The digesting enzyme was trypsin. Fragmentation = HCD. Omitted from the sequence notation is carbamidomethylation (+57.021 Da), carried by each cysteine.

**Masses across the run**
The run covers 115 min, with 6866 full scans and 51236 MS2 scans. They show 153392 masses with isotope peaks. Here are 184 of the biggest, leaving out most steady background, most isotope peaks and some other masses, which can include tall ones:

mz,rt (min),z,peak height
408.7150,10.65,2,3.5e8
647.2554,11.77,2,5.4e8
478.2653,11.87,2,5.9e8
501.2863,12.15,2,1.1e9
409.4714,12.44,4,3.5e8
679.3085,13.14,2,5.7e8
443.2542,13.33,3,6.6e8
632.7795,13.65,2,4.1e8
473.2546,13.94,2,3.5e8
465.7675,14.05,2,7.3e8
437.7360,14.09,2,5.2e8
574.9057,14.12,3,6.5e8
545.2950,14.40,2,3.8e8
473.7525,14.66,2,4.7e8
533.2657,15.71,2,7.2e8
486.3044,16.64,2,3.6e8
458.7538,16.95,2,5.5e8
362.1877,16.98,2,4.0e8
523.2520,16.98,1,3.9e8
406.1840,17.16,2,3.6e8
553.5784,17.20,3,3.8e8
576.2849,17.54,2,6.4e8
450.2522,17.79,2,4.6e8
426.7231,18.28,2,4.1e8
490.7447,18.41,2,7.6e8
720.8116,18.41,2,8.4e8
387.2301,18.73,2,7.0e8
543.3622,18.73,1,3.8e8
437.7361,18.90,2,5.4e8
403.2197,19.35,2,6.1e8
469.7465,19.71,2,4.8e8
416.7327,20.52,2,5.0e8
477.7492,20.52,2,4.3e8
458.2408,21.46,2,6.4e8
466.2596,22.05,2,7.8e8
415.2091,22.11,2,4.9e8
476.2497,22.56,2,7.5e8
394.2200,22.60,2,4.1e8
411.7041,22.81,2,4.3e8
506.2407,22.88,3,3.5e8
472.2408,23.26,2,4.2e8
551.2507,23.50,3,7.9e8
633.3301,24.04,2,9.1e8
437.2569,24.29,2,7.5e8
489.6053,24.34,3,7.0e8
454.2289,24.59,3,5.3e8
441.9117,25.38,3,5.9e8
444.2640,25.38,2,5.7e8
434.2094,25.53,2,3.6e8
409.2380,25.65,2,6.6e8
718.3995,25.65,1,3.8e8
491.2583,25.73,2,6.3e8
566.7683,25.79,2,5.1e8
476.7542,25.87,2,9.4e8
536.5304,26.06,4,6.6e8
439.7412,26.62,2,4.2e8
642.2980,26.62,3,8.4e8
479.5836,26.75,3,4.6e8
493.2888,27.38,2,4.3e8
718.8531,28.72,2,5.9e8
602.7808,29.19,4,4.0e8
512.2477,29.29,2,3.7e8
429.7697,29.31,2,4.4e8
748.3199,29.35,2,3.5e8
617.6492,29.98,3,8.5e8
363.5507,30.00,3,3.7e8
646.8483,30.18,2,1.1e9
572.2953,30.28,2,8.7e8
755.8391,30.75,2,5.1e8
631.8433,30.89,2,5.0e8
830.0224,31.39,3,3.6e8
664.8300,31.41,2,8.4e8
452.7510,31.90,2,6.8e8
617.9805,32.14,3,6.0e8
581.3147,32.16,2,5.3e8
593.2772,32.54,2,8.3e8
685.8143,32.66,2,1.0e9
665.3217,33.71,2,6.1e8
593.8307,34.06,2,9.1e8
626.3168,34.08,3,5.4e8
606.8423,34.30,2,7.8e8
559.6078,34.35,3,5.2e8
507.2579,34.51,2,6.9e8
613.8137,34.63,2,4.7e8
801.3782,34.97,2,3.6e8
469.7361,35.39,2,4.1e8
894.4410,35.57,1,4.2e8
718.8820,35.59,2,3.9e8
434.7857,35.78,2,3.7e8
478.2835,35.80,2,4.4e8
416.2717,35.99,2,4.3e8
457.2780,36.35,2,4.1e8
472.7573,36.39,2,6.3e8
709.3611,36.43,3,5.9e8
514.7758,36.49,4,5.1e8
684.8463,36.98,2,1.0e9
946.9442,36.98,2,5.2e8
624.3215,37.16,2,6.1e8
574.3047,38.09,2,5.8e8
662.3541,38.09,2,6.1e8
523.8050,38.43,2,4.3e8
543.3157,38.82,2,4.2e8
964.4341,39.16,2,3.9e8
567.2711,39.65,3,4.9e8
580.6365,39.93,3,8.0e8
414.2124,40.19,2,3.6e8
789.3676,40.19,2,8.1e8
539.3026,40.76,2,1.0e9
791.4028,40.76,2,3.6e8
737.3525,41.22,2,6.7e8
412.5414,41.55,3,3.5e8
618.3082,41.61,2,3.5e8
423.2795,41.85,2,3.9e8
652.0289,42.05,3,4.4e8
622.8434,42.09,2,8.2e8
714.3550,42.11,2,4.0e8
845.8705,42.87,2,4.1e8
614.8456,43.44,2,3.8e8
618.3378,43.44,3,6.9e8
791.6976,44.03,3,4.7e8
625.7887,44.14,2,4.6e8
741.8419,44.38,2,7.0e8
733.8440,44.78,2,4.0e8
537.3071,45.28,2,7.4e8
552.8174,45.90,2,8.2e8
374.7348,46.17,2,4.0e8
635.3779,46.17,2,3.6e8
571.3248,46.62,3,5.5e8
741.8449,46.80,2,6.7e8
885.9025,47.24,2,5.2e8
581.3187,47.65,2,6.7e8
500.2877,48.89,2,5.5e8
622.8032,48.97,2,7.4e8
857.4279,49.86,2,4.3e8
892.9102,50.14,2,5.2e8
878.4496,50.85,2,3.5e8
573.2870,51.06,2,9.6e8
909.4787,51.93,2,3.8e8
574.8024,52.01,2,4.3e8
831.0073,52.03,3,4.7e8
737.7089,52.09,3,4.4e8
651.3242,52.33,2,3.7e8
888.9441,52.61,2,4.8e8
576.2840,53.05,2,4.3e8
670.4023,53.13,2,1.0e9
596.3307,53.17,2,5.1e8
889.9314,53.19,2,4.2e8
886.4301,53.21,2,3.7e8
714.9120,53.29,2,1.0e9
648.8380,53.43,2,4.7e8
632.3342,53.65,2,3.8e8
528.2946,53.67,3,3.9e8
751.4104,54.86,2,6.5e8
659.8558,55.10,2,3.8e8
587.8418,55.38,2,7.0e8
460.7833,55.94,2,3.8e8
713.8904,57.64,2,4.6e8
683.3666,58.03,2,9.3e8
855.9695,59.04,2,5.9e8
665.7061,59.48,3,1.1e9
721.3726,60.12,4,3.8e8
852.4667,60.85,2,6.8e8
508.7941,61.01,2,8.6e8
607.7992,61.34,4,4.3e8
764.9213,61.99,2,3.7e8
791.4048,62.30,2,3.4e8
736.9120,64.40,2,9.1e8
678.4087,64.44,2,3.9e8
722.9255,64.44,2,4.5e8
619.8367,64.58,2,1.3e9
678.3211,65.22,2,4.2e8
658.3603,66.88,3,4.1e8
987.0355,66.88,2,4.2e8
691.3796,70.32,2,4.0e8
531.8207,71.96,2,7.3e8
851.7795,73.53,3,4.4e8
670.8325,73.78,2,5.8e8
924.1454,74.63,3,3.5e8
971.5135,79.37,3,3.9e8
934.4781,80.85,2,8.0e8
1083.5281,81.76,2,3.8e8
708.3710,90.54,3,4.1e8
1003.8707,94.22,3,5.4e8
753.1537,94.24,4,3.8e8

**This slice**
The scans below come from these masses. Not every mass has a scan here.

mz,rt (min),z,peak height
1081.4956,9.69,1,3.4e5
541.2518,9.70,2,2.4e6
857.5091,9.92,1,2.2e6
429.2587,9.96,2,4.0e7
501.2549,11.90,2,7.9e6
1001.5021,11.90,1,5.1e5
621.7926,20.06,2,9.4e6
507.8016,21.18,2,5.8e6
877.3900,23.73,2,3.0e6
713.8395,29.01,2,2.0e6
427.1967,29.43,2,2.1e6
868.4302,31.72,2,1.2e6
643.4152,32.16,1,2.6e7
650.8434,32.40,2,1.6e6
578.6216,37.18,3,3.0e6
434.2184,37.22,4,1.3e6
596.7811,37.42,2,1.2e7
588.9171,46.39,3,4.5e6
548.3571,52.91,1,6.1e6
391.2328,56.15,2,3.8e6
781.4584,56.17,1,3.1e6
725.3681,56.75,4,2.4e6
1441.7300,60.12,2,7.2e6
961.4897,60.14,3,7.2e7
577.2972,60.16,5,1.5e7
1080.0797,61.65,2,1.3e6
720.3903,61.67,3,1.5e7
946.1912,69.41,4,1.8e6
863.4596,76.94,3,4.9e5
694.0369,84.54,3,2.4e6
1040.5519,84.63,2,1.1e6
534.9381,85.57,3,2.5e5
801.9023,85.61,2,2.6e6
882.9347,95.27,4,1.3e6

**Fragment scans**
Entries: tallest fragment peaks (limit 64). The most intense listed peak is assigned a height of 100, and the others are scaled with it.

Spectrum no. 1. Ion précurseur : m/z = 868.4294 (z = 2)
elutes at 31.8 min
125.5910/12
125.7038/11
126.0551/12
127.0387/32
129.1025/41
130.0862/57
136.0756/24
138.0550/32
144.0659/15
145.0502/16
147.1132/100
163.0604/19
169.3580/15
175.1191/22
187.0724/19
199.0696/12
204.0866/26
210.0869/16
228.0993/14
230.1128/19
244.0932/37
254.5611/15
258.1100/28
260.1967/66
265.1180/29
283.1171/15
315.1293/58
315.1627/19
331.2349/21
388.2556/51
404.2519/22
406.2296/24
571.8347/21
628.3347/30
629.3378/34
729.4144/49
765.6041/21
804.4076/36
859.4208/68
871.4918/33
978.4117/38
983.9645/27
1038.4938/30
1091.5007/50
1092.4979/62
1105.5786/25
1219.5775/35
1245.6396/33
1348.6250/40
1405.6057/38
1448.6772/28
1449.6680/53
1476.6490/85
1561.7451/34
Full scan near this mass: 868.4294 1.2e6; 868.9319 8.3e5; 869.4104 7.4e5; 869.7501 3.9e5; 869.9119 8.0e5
Assignment: EYGEDRVEIQEGAIK [99%]
Annotation: 129.1025 (y1-18); 130.0862 (y1-17); 136.0756 (Y immonium); 147.1132 (y1); 187.0724 (int(GE)); 230.1128 (int(QE-28)); 258.1100 (int(QE)); 260.1967 (y2); 265.1180 (a2); 315.1293 (int(QEG)); 331.2349 (y3); 388.2556 (y4); 571.8347 (y10^2); 628.3347 (y6-17); 629.3378 (y11^2); 859.4208 (prec-18^2); 978.4117 (b8); 1091.5007 (b9); 1092.4979 (b9 isotope); 1219.5775 (b10); 1348.6250 (b11); 1405.6057 (b12); 1476.6490 (b13)

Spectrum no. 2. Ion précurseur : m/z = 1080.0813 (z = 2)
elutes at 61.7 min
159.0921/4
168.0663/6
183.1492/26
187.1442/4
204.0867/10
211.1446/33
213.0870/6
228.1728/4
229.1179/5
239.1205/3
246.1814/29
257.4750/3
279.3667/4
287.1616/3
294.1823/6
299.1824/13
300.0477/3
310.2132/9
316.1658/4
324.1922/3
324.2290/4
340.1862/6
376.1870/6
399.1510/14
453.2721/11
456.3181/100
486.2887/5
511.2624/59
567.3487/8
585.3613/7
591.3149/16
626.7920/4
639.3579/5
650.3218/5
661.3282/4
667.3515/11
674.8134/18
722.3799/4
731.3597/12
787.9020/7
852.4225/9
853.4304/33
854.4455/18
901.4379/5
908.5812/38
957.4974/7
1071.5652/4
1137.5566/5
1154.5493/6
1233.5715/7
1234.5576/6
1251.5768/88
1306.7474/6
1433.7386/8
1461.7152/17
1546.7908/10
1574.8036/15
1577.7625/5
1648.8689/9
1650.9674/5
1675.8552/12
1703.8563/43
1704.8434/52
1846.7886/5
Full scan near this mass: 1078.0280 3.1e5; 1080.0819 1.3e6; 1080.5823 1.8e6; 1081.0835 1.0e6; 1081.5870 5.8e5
Assignment: AARPDGVWPEGDPLLEPIVK [99%]
Annotation: 159.0921 (W immonium); 183.1492 (int(PL-28)); 211.1446 (int(PL)); 213.0870 (int(PD)); 228.1728 (y2-18); 246.1814 (y2); 299.1824 (b3); 310.2132 (int(PIV)); 324.2290 (int(PLL)); 340.1862 (int(LEP)); 399.1510 (int(PEGD)); 453.2721 (int(PLLE)); 456.3181 (y4); 511.2624 (b5); 567.3487 (y5-18); 585.3613 (y5); 639.3579 (a7); 650.3218 (b7-17); 667.3515 (b7); 674.8134 (b13^2); 731.3597 (b14^2); 787.9020 (b15^2); 852.4225 (b16^2); 853.4304 (b8); 908.5812 (y8); 957.4974 (b18^2); 1071.5652 (prec-17^2); 1233.5715 (b12-18); 1234.5576 (b12-17); 1251.5768 (b12); 1461.7152 (b14); 1574.8036 (b15)

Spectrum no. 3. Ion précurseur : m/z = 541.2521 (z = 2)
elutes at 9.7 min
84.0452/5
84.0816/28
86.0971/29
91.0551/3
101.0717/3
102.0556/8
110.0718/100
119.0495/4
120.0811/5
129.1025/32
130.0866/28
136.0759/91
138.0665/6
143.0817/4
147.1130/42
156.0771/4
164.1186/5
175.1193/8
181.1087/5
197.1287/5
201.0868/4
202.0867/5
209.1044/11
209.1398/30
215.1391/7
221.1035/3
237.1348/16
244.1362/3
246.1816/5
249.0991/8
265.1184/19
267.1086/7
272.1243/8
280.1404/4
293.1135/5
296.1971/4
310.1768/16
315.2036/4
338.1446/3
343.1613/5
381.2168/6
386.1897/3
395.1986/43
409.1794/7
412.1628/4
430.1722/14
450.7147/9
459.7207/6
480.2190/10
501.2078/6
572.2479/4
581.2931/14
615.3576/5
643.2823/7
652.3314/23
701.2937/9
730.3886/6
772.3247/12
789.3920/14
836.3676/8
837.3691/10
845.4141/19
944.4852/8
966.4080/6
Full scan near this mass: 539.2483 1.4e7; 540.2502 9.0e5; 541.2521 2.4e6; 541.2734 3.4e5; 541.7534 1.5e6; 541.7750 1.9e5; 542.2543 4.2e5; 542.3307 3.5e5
Assignment: YEHAAEAYK [99%]
Annotation: 84.0452 (E-18 immonium); 84.0816 (K-17 immonium); 102.0556 (E immonium); 110.0718 (H immonium); 129.1025 (y1-18); 130.0866 (y1-17); 136.0759 (Y immonium); 143.0817 (int(AA)); 147.1130 (y1); 181.1087 (int(HA-28)); 201.0868 (int(AE)); 209.1044 (int(HA)); 249.0991 (int(EH-18)); 265.1184 (a2); 267.1086 (int(EH)); 272.1243 (int(AAE)); 280.1404 (int(HAA)); 293.1135 (b2); 310.1768 (y2); 338.1446 (int(EHA)); 343.1613 (int(AAEA)); 381.2168 (y3); 386.1897 (y7-18^2); 395.1986 (y7^2); 412.1628 (b3-18); 430.1722 (b3); 450.7147 (y8-18^2); 459.7207 (y8^2); 501.2078 (b4); 572.2479 (b5); 581.2931 (y5); 652.3314 (y6); 701.2937 (b6); 772.3247 (b7); 789.3920 (y7)

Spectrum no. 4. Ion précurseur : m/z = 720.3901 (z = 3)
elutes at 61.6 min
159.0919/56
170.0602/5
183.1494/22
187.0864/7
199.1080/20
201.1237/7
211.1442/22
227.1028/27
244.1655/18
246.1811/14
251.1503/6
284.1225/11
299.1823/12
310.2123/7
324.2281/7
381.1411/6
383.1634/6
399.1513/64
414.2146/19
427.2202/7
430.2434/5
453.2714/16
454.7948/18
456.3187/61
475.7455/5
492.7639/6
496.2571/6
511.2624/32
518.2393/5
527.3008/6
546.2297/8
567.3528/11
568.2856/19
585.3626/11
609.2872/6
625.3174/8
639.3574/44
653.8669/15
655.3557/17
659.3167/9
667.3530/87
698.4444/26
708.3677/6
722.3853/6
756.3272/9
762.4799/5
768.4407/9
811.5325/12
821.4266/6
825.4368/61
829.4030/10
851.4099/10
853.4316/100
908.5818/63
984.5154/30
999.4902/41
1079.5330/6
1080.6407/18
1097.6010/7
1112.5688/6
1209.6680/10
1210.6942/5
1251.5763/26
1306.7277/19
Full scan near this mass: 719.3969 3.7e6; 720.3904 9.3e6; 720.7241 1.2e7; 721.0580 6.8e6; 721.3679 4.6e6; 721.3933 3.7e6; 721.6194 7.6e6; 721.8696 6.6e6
The same neutral mass as scan 2, in a different charge state and at about the same time. Recurring here: that scan's b5, b7, b8, b12, y2, y4, y5 and y8.
Assignment: AARPDGVWPEGDPLLEPIVK [99%]
Annotation: 159.0919 (W immonium); 183.1494 (int(PL-28)); 199.1080 (int(PE-28)); 211.1442 (int(PL)); 227.1028 (int(PE)); 246.1811 (y2); 284.1225 (int(PEG)); 299.1823 (b3); 310.2123 (int(PIV)); 324.2281 (int(PLL)); 399.1513 (int(PEGD)); 427.2202 (b8^2); 453.2714 (int(PLLE)); 454.7948 (y8^2); 456.3187 (y4); 475.7455 (b9^2); 511.2624 (b5); 567.3528 (y5-18); 568.2856 (b6); 585.3626 (y5); 609.2872 (int(PEGDPL)); 639.3574 (a7); 653.8669 (y12^2); 667.3530 (b7); 698.4444 (y6); 811.5325 (y7); 825.4368 (a8); 853.4316 (b8); 908.5818 (y8); 1079.5330 (b10); 1080.6407 (y10); 1209.6680 (y11); 1251.5763 (b12); 1306.7277 (y12)
Looks chimeric with: YIHLQLTDIQYSASHIPQSEQWPK, charge 4, m/z 721.37; its peaks: 244.1655 (y2); 414.2146 (b3); 430.2434 (y3); 527.3008 (b4); 655.3557 (b5); 768.4407 (b6); 984.5154 (b8); 999.4902 (y8); 1097.6010 (b9); 1112.5688 (y9)

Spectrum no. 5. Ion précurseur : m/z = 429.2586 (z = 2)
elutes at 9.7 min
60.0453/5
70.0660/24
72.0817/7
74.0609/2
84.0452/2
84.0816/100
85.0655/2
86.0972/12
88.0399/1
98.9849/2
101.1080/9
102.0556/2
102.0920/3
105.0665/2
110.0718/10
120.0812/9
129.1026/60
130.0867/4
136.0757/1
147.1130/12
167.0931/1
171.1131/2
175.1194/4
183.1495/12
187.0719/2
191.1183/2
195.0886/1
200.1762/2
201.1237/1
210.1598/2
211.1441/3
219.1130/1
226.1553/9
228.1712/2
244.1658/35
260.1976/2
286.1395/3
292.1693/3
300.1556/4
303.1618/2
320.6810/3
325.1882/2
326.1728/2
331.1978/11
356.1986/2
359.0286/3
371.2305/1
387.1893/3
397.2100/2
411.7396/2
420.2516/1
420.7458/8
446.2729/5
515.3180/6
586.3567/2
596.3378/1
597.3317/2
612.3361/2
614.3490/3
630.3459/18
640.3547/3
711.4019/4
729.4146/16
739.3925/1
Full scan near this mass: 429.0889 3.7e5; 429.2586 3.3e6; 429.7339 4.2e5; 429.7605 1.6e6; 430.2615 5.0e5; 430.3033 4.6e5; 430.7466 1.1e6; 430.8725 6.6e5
Assignment: KVDALSPK [90%]
Annotation: 60.0453 (S immonium); 70.0660 (P immonium); 72.0817 (V immonium); 84.0816 (K-17 immonium); 86.0972 (L/I immonium); 88.0399 (D immonium); 101.1080 (a1); 129.1026 (y1-18); 130.0867 (y1-17); 147.1130 (y1); 187.0719 (int(DA)); 200.1762 (a2); 201.1237 (int(LS)); 210.1598 (b2-18); 211.1441 (b2-17); 226.1553 (y2-18); 228.1712 (b2); 244.1658 (y2); 286.1395 (int(VDA)); 300.1556 (int(DAL)); 325.1882 (b3-18); 326.1728 (b3-17); 331.1978 (y3); 387.1893 (int(DALS)); 397.2100 (b4-17); 420.2516 (prec-18^2); 420.7458 (prec-17^2); 515.3180 (y5); 586.3567 (a6); 596.3378 (b6-18); 612.3361 (y6-18); 614.3490 (b6); 630.3459 (y6); 711.4019 (b7); 729.4146 (y7)

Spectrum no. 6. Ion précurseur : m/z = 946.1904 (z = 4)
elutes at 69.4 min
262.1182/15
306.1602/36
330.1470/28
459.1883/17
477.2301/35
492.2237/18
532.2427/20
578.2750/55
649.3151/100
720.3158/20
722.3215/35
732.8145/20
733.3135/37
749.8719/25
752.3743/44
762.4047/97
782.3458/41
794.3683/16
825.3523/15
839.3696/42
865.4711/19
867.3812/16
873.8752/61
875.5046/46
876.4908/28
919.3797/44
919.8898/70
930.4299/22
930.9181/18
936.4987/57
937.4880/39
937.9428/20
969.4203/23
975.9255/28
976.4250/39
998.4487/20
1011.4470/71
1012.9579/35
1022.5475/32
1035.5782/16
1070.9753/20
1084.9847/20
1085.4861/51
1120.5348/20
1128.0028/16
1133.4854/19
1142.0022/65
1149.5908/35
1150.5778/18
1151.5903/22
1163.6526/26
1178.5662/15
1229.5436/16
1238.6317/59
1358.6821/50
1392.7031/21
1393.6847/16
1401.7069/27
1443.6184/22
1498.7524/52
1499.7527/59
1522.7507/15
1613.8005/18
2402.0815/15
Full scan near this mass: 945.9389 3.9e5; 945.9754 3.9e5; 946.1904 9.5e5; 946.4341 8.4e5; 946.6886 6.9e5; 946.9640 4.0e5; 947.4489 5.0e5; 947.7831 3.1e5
Assignment: TSTPGHCIDAHSAEVNCLAFNPYSEFILATGSADK with an M+1 precursor [98%]
Annotation: 262.1182 (int(FN)); 477.2301 (y5); 578.2750 (y6); 649.3151 (y7); 732.8145 (b14^2); 733.3135 (b14^2 isotope); 749.8719 (y14^2); 762.4047 (y8); 782.3458 (b15^2); 839.3696 (b16^2); 919.3797 (b17^2); 969.4203 (b9); 975.9255 (b18^2); 976.4250 (b18^2 isotope); 1011.4470 (b19^2); 1022.5475 (y10); 1084.9847 (b20^2); 1085.4861 (b20^2 isotope); 1133.4854 (b21-17^2); 1142.0022 (b21^2); 1151.5903 (y11); 1238.6317 (y12); 1401.7069 (y13); 1498.7524 (y14); 1499.7527 (y14 isotope)

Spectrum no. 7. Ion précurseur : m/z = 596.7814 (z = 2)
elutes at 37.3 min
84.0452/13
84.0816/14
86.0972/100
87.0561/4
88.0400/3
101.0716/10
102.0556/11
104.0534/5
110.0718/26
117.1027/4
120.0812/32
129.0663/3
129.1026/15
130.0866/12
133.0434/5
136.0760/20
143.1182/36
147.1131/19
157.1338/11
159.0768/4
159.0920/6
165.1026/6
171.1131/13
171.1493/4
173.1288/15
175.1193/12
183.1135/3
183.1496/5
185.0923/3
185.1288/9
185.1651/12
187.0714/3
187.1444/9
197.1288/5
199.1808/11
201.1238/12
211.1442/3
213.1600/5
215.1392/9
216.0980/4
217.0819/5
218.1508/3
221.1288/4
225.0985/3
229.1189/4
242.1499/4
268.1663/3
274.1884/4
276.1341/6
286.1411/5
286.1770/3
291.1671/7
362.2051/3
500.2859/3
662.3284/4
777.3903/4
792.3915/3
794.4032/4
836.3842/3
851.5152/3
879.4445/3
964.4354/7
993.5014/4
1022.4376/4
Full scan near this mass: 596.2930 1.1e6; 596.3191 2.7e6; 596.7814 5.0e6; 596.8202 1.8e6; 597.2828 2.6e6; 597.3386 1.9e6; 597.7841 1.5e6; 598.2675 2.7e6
Assignment: GIDADDLMASGK [99%]
Annotation: 84.0816 (K-17 immonium); 86.0972 (L/I immonium); 88.0400 (D immonium); 104.0534 (M immonium); 129.1026 (y1-18); 130.0866 (y1-17); 143.1182 (a2); 147.1131 (y1); 171.1131 (b2); 216.0980 (int(ASG)); 286.1411 (b3); 291.1671 (y3); 362.2051 (y4); 836.3842 (y8)

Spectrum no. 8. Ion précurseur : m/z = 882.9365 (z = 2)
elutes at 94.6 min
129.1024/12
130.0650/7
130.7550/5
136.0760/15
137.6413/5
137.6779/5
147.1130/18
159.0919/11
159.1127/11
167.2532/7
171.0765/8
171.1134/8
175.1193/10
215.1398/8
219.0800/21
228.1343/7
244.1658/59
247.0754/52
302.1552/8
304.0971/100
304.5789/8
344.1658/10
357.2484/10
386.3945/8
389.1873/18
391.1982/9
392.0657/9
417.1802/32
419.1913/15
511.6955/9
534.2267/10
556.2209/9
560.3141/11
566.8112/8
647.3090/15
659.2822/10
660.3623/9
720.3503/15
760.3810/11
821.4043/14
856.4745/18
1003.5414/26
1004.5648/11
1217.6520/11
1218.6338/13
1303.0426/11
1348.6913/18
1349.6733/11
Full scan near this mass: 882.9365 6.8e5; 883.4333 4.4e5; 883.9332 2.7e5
Assignment: DMGLMDVFGDVIDIPK [99%]
Annotation: 129.1024 (y1-18); 147.1130 (y1); 171.1134 (int(GL)); 219.0800 (a2); 244.1658 (y2); 247.0754 (b2); 302.1552 (int(MGL)); 304.0971 (b3); 357.2484 (y3); 389.1873 (a4); 417.1802 (b4); 419.1913 (int(DVFG)); 856.4745 (y8); 1003.5414 (y9); 1217.6520 (y11); 1348.6913 (y12)

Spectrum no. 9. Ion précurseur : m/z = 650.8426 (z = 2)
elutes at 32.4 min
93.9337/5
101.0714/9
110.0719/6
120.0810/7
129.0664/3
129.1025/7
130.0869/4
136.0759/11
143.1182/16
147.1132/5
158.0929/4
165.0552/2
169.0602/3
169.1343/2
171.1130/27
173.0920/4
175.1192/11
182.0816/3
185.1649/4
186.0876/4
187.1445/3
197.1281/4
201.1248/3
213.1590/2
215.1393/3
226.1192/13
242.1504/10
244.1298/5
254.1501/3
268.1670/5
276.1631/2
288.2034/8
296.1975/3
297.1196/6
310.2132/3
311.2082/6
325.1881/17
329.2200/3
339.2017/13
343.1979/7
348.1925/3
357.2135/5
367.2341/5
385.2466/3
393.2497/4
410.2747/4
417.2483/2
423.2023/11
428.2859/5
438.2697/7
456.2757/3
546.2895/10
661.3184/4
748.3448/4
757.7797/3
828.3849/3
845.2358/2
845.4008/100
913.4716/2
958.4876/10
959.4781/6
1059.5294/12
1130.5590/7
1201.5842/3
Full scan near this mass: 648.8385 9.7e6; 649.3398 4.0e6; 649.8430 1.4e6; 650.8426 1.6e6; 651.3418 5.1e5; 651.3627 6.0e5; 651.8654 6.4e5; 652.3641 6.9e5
Assignment: VAATLPSDEELR [99%]
Annotation: 143.1182 (a2); 158.0929 (y1-17); 171.1130 (b2); 173.0920 (int(AT)); 175.1192 (y1); 187.1445 (int(TL-28)); 197.1281 (int(TL-18)); 215.1393 (int(TL)); 226.1192 (int(AAT-18)); 242.1504 (b3); 244.1298 (int(AAT)); 288.2034 (y2); 325.1881 (b4-18); 343.1979 (b4); 357.2135 (int(AATL)); 417.2483 (y3); 423.2023 (y7^2); 428.2859 (a5); 438.2697 (b5-18); 456.2757 (b5); 546.2895 (y4); 661.3184 (y5); 748.3448 (y6); 828.3849 (y7-17); 845.4008 (y7); 958.4876 (y8); 1059.5294 (y9); 1130.5590 (y10)

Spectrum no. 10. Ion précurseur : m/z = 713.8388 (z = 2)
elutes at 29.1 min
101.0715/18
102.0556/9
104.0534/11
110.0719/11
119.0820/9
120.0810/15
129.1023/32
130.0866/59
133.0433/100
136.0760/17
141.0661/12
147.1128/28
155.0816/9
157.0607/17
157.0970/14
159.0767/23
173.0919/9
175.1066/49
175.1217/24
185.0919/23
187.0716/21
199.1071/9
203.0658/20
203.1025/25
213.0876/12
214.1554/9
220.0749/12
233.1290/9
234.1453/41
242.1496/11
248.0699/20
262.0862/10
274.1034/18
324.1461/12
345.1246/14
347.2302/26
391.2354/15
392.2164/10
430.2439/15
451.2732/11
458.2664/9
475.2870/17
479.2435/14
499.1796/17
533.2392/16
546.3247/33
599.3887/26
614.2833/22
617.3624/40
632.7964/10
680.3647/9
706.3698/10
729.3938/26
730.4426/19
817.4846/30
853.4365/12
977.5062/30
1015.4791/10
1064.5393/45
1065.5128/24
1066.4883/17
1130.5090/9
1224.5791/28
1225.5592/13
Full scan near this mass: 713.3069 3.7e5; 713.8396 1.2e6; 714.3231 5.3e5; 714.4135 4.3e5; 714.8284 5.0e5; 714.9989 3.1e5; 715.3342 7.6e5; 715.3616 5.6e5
Assignment: TTCSCSLAAQLSK [99%]
Annotation: 101.0715 (Q immonium); 129.1023 (y1-18); 130.0866 (y1-17); 133.0433 (C(cam) immonium); 147.1128 (y1); 175.1066 (a2); 185.0919 (b2-18); 203.1025 (b2); 234.1453 (y2); 345.1246 (b3-18); 347.2302 (y3); 458.2664 (y4-17); 475.2870 (y4); 546.3247 (y5); 617.3624 (y6); 730.4426 (y7); 817.4846 (y8); 977.5062 (y9); 1064.5393 (y10); 1224.5791 (y11)

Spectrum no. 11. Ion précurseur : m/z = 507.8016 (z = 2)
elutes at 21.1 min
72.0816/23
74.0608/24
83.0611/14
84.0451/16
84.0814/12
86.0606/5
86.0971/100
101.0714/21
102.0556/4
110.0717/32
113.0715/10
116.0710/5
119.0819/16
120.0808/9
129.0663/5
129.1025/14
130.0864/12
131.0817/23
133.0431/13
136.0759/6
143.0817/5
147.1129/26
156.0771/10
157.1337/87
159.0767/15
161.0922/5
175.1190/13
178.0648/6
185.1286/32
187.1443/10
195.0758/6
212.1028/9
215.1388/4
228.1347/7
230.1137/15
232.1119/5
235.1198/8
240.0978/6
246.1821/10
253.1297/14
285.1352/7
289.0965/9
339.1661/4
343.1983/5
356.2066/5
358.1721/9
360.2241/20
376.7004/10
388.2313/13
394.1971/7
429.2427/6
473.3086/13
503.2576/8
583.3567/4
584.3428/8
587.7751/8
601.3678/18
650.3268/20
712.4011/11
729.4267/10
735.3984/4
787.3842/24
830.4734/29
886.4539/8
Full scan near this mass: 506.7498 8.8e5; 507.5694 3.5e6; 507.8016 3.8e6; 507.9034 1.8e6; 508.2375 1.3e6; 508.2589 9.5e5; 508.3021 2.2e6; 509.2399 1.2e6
Assignment: ALTQQINVK [99%]
Annotation: 72.0816 (V immonium); 74.0608 (T immonium); 84.0451 (Q-17 immonium); 84.0814 (K-17 immonium); 86.0971 (L/I immonium); 101.0714 (Q immonium); 129.1025 (y1-18); 130.0864 (y1-17); 147.1129 (y1); 157.1337 (a2); 185.1286 (b2); 187.1443 (int(LT-28)); 212.1028 (int(TQ-18)); 215.1388 (int(LT)); 228.1347 (int(IN)); 230.1137 (int(TQ)); 246.1821 (y2); 343.1983 (y3-17); 358.1721 (int(TQQ)); 360.2241 (y3); 473.3086 (y4); 584.3428 (y5-17); 601.3678 (y5); 712.4011 (y6-17); 729.4267 (y6); 830.4734 (y7)

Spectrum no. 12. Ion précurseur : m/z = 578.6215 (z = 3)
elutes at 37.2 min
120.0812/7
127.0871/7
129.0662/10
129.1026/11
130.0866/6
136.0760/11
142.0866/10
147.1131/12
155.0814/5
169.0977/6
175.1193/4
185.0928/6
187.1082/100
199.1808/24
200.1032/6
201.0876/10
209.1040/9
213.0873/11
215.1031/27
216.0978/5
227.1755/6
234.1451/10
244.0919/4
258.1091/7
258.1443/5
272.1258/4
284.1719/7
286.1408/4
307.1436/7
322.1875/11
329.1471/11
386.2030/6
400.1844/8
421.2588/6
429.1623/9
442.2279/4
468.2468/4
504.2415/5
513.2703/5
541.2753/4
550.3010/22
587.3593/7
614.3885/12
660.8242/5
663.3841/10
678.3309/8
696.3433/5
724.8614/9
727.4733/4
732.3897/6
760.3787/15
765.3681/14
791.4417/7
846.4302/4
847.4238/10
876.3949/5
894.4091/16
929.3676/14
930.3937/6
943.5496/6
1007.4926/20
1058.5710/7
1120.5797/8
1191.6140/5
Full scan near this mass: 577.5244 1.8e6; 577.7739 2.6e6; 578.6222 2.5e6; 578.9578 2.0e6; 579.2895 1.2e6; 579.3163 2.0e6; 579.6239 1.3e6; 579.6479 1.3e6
Assignment: DVAGAEALLESHQEHK [99%]
Annotation: 129.0662 (int(AG)); 129.1026 (y1-18); 130.0866 (y1-17); 147.1131 (y1); 187.1082 (a2); 199.1808 (int(LL-28)); 200.1032 (int(AGA)); 201.0876 (int(AE)); 215.1031 (b2); 227.1755 (int(LL)); 258.1091 (int(QE)); 258.1443 (a3); 272.1258 (int(AEA)); 284.1719 (y2); 286.1408 (b3); 329.1471 (int(AGAE)); 541.2753 (y4); 660.8242 (y11^2); 678.3309 (y5); 696.3433 (y12^2); 724.8614 (y13^2); 760.3787 (y14^2); 765.3681 (y6); 876.3949 (y7-18); 894.4091 (y7); 1007.4926 (y8); 1120.5797 (y9); 1191.6140 (y10)

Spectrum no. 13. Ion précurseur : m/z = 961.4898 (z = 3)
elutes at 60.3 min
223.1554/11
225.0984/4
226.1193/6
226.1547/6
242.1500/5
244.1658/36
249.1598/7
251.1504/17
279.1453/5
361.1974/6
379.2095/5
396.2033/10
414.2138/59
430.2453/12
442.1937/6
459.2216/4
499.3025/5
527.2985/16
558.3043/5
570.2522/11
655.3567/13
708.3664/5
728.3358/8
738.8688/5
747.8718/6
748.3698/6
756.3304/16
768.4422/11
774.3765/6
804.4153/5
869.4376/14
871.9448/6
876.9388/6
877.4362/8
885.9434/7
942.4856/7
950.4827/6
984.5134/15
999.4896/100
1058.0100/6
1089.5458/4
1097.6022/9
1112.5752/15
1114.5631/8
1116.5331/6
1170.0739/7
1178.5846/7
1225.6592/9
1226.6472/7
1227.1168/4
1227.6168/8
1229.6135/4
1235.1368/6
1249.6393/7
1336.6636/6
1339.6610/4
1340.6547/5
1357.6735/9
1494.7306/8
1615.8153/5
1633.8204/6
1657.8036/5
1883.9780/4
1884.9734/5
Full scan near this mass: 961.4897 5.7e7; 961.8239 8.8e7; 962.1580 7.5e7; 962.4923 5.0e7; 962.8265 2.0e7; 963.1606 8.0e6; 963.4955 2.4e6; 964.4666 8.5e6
Assignment: YIHLQLTDIQYSASHIPQSEQWPK [99%]
Annotation: 223.1554 (int(IH-28)); 225.0984 (int(SH)); 226.1193 (int(PQ)); 226.1547 (y2-18); 242.1500 (int(LQ)); 244.1658 (y2); 249.1598 (a2); 251.1504 (int(IH)); 379.2095 (int(HLQ)); 396.2033 (b3-18); 414.2138 (b3); 430.2453 (y3); 442.1937 (int(PQSE)); 499.3025 (a4); 527.2985 (b4); 558.3043 (y4); 570.2522 (int(PQSEQ)); 655.3567 (b5); 738.8688 (y13-18^2); 747.8718 (y13^2); 748.3698 (y13^2 isotope); 756.3304 (int(PQSEQW)); 768.4422 (b6); 774.3765 (y6); 869.4376 (y22^3); 876.9388 (b15-18^2); 877.4362 (b15-17^2); 885.9434 (b15^2); 942.4856 (b16^2); 984.5134 (b8); 999.4896 (y8); 1058.0100 (y18^2); 1089.5458 (b19-18^2); 1097.6022 (b9); 1112.5752 (y9); 1114.5631 (y19^2); 1170.0739 (y20-17^2); 1178.5846 (y20^2); 1225.6592 (b10); 1227.1168 (b21^2); 1227.6168 (b21^2 isotope); 1235.1368 (y21^2); 1249.6393 (y10); 1336.6636 (y11); 1494.7306 (y13); 1615.8153 (b14-18); 1633.8204 (b14); 1657.8036 (y14); 1883.9780 (b16); 1884.9734 (b16 isotope)

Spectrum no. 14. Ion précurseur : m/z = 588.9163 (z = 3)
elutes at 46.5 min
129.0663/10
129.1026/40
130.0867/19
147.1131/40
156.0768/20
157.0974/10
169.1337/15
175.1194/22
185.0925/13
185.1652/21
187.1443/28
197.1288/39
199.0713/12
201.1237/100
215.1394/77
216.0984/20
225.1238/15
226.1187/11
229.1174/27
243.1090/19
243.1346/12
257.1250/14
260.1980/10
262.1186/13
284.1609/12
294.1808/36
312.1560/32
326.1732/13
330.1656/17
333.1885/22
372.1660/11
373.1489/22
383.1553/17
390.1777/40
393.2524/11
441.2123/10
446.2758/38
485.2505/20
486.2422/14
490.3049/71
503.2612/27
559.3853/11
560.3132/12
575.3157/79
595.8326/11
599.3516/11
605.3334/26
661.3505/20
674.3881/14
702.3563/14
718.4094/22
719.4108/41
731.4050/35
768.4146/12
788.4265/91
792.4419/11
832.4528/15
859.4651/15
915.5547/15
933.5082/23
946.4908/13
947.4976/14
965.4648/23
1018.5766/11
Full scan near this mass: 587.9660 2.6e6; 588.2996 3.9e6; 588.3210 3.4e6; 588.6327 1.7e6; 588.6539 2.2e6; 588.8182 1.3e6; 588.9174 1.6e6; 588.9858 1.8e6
Assignment: unknown
Part of the spectrum fits: ELTNIDPVFK, charge 2, m/z 588.32; its peaks: 147.1131 (y1); 243.1346 (b2); 294.1808 (y2); 393.2524 (y3); 490.3049 (y4); 605.3334 (y5); 718.4094 (y6); 832.4528 (y7); 933.5082 (y8)

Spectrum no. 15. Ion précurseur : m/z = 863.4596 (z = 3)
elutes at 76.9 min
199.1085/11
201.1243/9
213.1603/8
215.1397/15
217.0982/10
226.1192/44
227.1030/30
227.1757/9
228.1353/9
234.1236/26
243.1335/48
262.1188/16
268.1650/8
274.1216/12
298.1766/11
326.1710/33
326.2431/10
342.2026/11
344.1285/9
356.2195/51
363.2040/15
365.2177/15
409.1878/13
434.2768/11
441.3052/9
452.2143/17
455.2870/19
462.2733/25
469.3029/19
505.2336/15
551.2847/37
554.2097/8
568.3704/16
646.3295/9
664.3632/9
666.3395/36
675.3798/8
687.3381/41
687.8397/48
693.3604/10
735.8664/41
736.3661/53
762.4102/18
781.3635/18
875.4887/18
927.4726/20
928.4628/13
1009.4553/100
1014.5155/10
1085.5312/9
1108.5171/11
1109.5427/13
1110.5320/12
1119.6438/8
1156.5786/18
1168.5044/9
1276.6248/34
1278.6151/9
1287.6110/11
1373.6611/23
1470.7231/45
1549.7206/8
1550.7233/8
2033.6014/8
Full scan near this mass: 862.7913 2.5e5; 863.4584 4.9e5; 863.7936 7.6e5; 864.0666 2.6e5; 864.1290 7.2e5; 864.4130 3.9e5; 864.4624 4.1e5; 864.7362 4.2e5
Assignment: LEIIVPQPEVPPPAVPMDYAWAR [99%]
Annotation: 199.1085 (int(PE-28)); 213.1603 (int(IV)); 215.1397 (a2); 226.1192 (int(PQ)); 227.1030 (int(PE)); 227.1757 (int(II)); 243.1335 (b2); 268.1650 (int(PAV)); 326.1710 (int(PEV)); 326.2431 (int(IIV)); 344.1285 (int(PMD)); 356.2195 (b3); 363.2040 (int(PPPA)); 365.2177 (int(PPAV)); 441.3052 (a4); 452.2143 (int(PQPE)); 455.2870 (int(EIIV)); 462.2733 (int(PPPAV)); 469.3029 (b4); 505.2336 (y8^2); 551.2847 (int(PQPEV)); 568.3704 (b5); 666.3395 (y5); 687.3381 (y12^2); 687.8397 (y12^2 isotope); 735.8664 (y13^2); 736.3661 (y13^2 isotope); 781.3635 (y6); 1009.4553 (y8); 1108.5171 (y9); 1276.6248 (y11); 1373.6611 (y12); 1470.7231 (y13)
Looks chimeric with: NFFSGFGGQVDFMAASPHGFDGLGK, charge 3, m/z 864.07; its peaks: 262.1188 (b2); 409.1878 (b3); 693.3604 (y7); 927.4726 (y9); 1156.5786 (y12); 1287.6110 (y13); 1549.7206 (y15)

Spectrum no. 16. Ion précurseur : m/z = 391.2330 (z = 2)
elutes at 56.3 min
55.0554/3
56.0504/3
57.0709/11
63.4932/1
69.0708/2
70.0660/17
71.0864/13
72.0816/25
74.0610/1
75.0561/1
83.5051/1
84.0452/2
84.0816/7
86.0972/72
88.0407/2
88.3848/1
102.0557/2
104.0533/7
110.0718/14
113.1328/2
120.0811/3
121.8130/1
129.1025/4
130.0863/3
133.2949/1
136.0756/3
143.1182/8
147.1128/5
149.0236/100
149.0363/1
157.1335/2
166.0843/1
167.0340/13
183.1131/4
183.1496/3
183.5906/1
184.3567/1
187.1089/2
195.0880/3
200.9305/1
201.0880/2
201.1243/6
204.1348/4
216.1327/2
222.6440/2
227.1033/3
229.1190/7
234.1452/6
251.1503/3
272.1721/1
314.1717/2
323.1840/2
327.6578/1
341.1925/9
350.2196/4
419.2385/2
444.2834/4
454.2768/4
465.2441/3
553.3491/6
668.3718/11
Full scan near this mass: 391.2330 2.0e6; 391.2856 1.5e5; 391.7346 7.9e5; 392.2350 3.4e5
Assignment: LDVLHGK [95%]
Annotation: 72.0816 (V immonium); 84.0816 (K-17 immonium); 86.0972 (L/I immonium); 88.0407 (D immonium); 110.0718 (H immonium); 129.1025 (y1-18); 130.0863 (y1-17); 147.1128 (y1); 187.1089 (y2-17); 201.1243 (a2); 204.1348 (y2); 229.1190 (b2); 323.1840 (y3-18); 341.1925 (y3); 350.2196 (int(VLH)); 454.2768 (y4); 465.2441 (int(DVLH)); 553.3491 (y5); 668.3718 (y6)

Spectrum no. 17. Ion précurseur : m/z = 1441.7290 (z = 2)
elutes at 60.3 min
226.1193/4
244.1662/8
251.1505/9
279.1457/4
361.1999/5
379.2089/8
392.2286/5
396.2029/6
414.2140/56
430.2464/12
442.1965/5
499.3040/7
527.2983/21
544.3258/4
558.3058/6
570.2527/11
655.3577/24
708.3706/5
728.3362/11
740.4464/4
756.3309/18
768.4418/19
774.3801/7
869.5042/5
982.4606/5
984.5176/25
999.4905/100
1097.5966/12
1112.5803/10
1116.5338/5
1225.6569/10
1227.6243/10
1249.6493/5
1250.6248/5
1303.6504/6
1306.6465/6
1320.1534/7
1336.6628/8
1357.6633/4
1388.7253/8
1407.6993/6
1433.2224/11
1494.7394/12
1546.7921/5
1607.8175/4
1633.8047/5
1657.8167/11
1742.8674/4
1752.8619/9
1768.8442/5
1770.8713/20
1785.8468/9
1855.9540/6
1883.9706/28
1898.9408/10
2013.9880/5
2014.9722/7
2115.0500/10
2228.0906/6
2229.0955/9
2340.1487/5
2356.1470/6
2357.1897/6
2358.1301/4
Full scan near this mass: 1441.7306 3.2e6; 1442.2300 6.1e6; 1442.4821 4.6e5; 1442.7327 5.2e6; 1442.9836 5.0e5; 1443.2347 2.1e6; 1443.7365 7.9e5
Same neutral mass as scan 13, in a different charge state and at about the same time. Shared peaks include scan 13's y4, y6, y8, y9, y10, y11, y13 and y14.
Assignment: YIHLQLTDIQYSASHIPQSEQWPK [99%]
Annotation: 226.1193 (int(PQ)); 244.1662 (y2); 251.1505 (int(IH)); 379.2089 (int(HLQ)); 396.2029 (b3-18); 414.2140 (b3); 430.2464 (y3); 442.1965 (int(PQSE)); 499.3040 (a4); 527.2983 (b4); 558.3058 (y4); 570.2527 (int(PQSEQ)); 655.3577 (b5); 740.4464 (a6); 756.3309 (int(PQSEQW)); 768.4418 (b6); 774.3801 (y6); 982.4606 (y8-17); 984.5176 (b8); 999.4905 (y8); 1097.5966 (b9); 1112.5803 (y9); 1225.6569 (b10); 1249.6493 (y10); 1303.6504 (y22^2); 1320.1534 (b22^2); 1336.6628 (y11); 1388.7253 (b11); 1407.6993 (y12); 1433.2224 (prec-17^2); 1494.7394 (y13); 1546.7921 (b13); 1633.8047 (b14); 1657.8167 (y14); 1752.8619 (b15-18); 1768.8442 (y15-17); 1770.8713 (b15); 1785.8468 (y15); 1883.9706 (b16); 1898.9408 (y16); 2013.9880 (y17); 2115.0500 (y18); 2228.0906 (y19); 2229.0955 (y19 isotope); 2356.1470 (y20)

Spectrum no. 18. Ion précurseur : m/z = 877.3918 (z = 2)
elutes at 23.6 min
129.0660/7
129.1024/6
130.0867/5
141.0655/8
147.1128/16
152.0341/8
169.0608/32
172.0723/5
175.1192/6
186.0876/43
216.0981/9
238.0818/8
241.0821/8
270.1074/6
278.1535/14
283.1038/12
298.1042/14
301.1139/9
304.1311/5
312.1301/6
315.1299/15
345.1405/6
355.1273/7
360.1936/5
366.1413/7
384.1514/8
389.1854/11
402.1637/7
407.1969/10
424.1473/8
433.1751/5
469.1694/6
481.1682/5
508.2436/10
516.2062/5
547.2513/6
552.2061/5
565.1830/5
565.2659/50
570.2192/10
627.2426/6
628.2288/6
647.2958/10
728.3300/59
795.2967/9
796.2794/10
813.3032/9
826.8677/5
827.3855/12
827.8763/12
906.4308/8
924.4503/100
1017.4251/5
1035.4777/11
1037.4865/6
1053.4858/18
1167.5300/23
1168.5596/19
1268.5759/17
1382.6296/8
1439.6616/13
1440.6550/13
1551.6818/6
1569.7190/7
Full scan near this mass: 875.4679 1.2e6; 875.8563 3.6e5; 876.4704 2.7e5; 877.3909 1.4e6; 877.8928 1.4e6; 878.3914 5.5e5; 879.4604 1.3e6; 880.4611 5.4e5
Assignment: GQEGNTNEPVYGTEMK [99%]
Annotation: 129.1024 (y1-18); 130.0867 (y1-17); 147.1128 (y1); 169.0608 (b2-17); 172.0723 (int(GN)); 186.0876 (b2); 216.0981 (int(NT)); 278.1535 (y2); 283.1038 (int(EGN-18)); 298.1042 (b3-17); 301.1139 (int(EGN)); 315.1299 (b3); 345.1405 (int(TNE)); 355.1273 (b4-17); 360.1936 (int(PVY)); 389.1854 (y3-18); 402.1637 (int(EGNT)); 407.1969 (y3); 469.1694 (b5-17); 508.2436 (y4); 547.2513 (y5-18); 565.2659 (y5); 570.2192 (b6-17); 728.3300 (y6); 813.3032 (b8-17); 906.4308 (y8-18); 924.4503 (y8); 1035.4777 (y9-18); 1053.4858 (y9); 1167.5300 (y10); 1268.5759 (y11); 1382.6296 (y12); 1439.6616 (y13); 1440.6550 (y13 isotope)

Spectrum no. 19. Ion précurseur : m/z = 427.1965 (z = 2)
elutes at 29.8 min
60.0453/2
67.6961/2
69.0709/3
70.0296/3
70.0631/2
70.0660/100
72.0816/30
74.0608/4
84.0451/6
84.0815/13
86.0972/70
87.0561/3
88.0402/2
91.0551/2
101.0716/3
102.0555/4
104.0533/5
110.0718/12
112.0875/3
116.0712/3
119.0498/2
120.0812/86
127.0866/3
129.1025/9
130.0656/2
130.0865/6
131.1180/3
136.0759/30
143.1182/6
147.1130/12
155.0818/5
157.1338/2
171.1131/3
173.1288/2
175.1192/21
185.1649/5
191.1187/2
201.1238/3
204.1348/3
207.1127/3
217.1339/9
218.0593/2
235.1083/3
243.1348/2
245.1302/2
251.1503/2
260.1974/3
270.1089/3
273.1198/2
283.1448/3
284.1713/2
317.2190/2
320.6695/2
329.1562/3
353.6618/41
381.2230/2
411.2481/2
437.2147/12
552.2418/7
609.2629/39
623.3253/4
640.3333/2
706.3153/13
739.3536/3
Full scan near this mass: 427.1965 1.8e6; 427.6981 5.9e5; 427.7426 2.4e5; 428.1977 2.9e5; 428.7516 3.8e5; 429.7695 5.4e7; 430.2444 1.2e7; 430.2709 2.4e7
Assignment: FPGDFDR [99%]
Annotation: 70.0660 (P immonium); 88.0402 (D immonium); 112.0875 (R-17 immonium); 120.0812 (F immonium); 127.0866 (int(PG-28)); 155.0818 (int(PG)); 175.1192 (y1); 217.1339 (a2); 245.1302 (b2); 270.1089 (int(PGD)); 273.1198 (y2-17); 353.6618 (y6^2); 437.2147 (y3); 552.2418 (y4); 609.2629 (y5); 706.3153 (y6)

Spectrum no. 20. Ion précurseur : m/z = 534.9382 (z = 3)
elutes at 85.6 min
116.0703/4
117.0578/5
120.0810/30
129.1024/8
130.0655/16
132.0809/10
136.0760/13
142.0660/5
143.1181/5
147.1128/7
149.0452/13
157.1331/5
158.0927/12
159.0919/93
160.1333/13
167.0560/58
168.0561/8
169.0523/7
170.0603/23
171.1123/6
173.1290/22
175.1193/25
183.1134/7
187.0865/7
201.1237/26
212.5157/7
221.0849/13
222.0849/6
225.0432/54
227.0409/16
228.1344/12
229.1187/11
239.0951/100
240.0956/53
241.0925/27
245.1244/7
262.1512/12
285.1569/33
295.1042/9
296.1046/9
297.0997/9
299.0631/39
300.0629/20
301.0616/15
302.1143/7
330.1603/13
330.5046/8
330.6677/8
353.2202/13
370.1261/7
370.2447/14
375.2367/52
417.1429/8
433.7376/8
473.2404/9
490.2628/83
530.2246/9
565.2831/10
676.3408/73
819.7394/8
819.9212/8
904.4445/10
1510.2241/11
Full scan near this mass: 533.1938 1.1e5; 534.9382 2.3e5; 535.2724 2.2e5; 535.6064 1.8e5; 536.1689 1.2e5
Assignment: LNGLWDDLWDLSR [99%]
Annotation: 158.0927 (y1-17); 159.0919 (W immonium); 175.1193 (y1); 228.1344 (b2); 245.1244 (y2-17); 262.1512 (y2); 285.1569 (b3); 330.1603 (y5-17^2); 375.2367 (y3); 417.1429 (int(WDD)); 473.2404 (y4-17); 490.2628 (y4); 530.2246 (int(LWDD)); 676.3408 (y5); 904.4445 (y7)

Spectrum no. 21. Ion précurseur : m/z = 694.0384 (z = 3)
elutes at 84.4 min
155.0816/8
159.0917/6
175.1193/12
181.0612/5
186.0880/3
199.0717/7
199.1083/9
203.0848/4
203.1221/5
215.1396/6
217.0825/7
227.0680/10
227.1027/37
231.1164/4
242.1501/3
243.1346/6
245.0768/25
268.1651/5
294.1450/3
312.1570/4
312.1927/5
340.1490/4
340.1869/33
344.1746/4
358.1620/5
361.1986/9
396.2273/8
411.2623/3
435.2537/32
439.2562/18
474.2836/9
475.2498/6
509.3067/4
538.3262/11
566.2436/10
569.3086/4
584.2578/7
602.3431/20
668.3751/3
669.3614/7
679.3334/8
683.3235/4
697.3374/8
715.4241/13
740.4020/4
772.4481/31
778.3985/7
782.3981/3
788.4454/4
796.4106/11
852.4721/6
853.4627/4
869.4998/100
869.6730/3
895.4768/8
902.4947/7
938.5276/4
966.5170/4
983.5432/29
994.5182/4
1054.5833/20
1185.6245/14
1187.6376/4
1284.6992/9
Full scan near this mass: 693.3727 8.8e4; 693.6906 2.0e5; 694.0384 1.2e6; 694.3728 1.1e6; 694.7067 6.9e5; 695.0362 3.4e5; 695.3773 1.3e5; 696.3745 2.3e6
Assignment: EDLPEIVVMANPGLQIWR [99%]
Annotation: 155.0816 (int(PG)); 159.0917 (W immonium); 175.1193 (y1); 186.0880 (int(AN)); 199.1083 (int(PE-28)); 203.0848 (int(MA)); 203.1221 (int(VM-28)); 215.1396 (int(EI-28)); 217.0825 (a2); 227.0680 (b2-18); 227.1027 (int(PE)); 231.1164 (int(VM)); 242.1501 (int(LQ)); 243.1346 (int(EI)); 245.0768 (b2); 268.1651 (int(PGL)); 340.1490 (b3-18); 340.1869 (int(LPE)); 344.1746 (y2-17); 358.1620 (b3); 361.1986 (y2); 396.2273 (int(PGLQ)); 435.2537 (y7^2); 439.2562 (int(PEIV)); 474.2836 (y3); 509.3067 (int(PGLQI)); 538.3262 (int(PEIVV)); 566.2436 (b5-18); 584.2578 (b5); 602.3431 (y4); 669.3614 (int(PEIVVM)); 679.3334 (b6-18); 697.3374 (b6); 715.4241 (y5); 772.4481 (y6); 778.3985 (b7-18); 796.4106 (b7); 852.4721 (y7-17); 853.4627 (y15-17^2); 869.4998 (y7); 895.4768 (b8); 966.5170 (y8-17); 983.5432 (y8); 1054.5833 (y9); 1185.6245 (y10); 1284.6992 (y11)

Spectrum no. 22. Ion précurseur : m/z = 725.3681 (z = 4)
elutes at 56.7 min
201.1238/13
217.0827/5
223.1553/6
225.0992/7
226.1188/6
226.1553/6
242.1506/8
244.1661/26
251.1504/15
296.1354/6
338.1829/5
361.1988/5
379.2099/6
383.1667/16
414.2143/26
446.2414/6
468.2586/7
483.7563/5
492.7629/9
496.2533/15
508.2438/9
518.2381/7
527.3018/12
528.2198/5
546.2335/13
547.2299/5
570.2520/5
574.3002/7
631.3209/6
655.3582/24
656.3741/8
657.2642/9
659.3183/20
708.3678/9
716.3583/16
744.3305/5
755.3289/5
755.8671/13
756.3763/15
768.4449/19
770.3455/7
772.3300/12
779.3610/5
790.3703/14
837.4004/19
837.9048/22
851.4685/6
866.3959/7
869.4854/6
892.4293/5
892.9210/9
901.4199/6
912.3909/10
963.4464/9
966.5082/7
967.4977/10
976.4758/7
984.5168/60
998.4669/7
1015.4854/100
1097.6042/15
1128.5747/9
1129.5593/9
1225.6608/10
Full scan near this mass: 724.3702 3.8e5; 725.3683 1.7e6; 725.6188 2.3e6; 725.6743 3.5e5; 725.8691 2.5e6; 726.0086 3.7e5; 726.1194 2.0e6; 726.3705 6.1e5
Compared with scan 13, this peptide measures about 16.00 Da heavier. Shared peaks include that scan's b3, b4, b5, b6, b8, b9, b10 and y2. Moved by the same mass: scan 13's y3 to 446.2414, y4 to 574.3002, y6 to 790.3703, y8 to 1015.4854, y9 to 1128.5747.
Assignment: YIHLQLTDIQYSASHIPQSEQW[Oxidation]PK [85%]; else anything else [15%]
Annotation: 217.0827 (int(TD)); 223.1553 (int(IH-28)); 225.0992 (int(SH)); 226.1188 (int(PQ)); 226.1553 (y2-18); 242.1506 (int(LQ)); 244.1661 (y2); 251.1504 (int(IH)); 296.1354 (int(ASH)); 338.1829 (int(SHI)); 379.2099 (int(HLQ)); 383.1667 (int(SASH)); 414.2143 (b3); 446.2414 (y3); 483.7563 (b8-18^2); 492.7629 (b8^2); 508.2438 (y8^2); 527.3018 (b4); 570.2520 (int(PQSEQ)); 574.3002 (y4); 655.3582 (b5); 755.8671 (y13^2); 768.4449 (b6); 772.3300 (int(PQSEQW[Oxidation])); 790.3703 (y6); 837.4004 (y14^2); 837.9048 (y14^2 isotope); 869.4854 (b7); 892.4293 (y15-18^2); 892.9210 (y15-17^2); 966.5082 (b8-18); 967.4977 (b8-17); 984.5168 (b8); 998.4669 (y8-17); 1015.4854 (y8); 1097.6042 (b9); 1128.5747 (y9); 1225.6608 (b10)

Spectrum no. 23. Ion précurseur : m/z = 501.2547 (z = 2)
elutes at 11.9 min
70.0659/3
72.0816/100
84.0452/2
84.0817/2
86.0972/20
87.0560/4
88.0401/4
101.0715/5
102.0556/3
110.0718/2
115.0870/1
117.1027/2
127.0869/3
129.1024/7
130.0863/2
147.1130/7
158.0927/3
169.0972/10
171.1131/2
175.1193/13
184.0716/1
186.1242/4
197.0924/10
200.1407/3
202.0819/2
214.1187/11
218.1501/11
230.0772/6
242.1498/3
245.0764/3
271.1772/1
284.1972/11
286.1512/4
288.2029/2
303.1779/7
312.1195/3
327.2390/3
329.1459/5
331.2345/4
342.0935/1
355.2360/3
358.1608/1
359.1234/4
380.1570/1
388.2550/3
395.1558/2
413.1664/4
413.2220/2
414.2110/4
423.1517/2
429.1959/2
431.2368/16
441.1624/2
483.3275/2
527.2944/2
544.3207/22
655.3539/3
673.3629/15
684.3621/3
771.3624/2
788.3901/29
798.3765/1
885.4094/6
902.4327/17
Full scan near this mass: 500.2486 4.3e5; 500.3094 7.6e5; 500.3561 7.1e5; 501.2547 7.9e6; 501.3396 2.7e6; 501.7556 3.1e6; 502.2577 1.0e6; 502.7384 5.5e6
Assignment: VNDELQQR [99%]
Annotation: 72.0816 (V immonium); 84.0452 (E-18 immonium); 86.0972 (L/I immonium); 87.0560 (N immonium); 88.0401 (D immonium); 101.0715 (Q immonium); 102.0556 (E immonium); 158.0927 (y1-17); 175.1193 (y1); 186.1242 (a2); 197.0924 (b2-17); 202.0819 (int(ND-28)); 214.1187 (b2); 230.0772 (int(ND)); 242.1498 (int(LQ)); 245.0764 (int(DE)); 286.1512 (y2-17); 303.1779 (y2); 312.1195 (b3-17); 329.1459 (b3); 358.1608 (int(DEL)); 414.2110 (y3-17); 431.2368 (y3); 441.1624 (b4-17); 527.2944 (y4-17); 544.3207 (y4); 655.3539 (y5-18); 673.3629 (y5); 771.3624 (y6-17); 788.3901 (y6); 885.4094 (y7-17); 902.4327 (y7)

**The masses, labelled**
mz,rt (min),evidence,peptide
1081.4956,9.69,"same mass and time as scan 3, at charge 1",YEHAAEAYK
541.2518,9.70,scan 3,YEHAAEAYK
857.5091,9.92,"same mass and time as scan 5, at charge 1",KVDALSPK
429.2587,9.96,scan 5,KVDALSPK
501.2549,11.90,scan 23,VNDELQQR
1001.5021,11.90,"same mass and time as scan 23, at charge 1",VNDELQQR
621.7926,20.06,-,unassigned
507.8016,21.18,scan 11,ALTQQINVK
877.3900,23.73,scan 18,GQEGNTNEPVYGTEMK
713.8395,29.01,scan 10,TTCSCSLAAQLSK
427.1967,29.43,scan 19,FPGDFDR
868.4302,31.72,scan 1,EYGEDRVEIQEGAIK
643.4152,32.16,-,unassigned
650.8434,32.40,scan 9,VAATLPSDEELR
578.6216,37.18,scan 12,DVAGAEALLESHQEHK
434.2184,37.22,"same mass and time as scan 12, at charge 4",DVAGAEALLESHQEHK
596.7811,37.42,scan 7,GIDADDLMASGK
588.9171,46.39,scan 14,unassigned
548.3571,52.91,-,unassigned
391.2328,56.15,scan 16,LDVLHGK
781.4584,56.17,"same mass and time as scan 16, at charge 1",LDVLHGK
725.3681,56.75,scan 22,YIHLQLTDIQYSASHIPQSEQW[Oxidation]PK
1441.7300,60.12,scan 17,YIHLQLTDIQYSASHIPQSEQWPK
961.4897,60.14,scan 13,YIHLQLTDIQYSASHIPQSEQWPK
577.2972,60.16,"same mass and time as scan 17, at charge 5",YIHLQLTDIQYSASHIPQSEQWPK
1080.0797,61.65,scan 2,AARPDGVWPEGDPLLEPIVK
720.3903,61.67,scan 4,AARPDGVWPEGDPLLEPIVK
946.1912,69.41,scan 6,TSTPGHCIDAHSAEVNCLAFNPYSEFILATGSADK with an M+1 precursor
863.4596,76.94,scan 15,LEIIVPQPEVPPPAVPMDYAWAR
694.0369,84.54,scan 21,EDLPEIVVMANPGLQIWR
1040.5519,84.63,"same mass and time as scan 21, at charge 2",EDLPEIVVMANPGLQIWR
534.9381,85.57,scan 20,LNGLWDDLWDLSR
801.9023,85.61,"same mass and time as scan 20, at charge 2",LNGLWDDLWDLSR
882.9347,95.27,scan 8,DMGLMDVFGDVIDIPK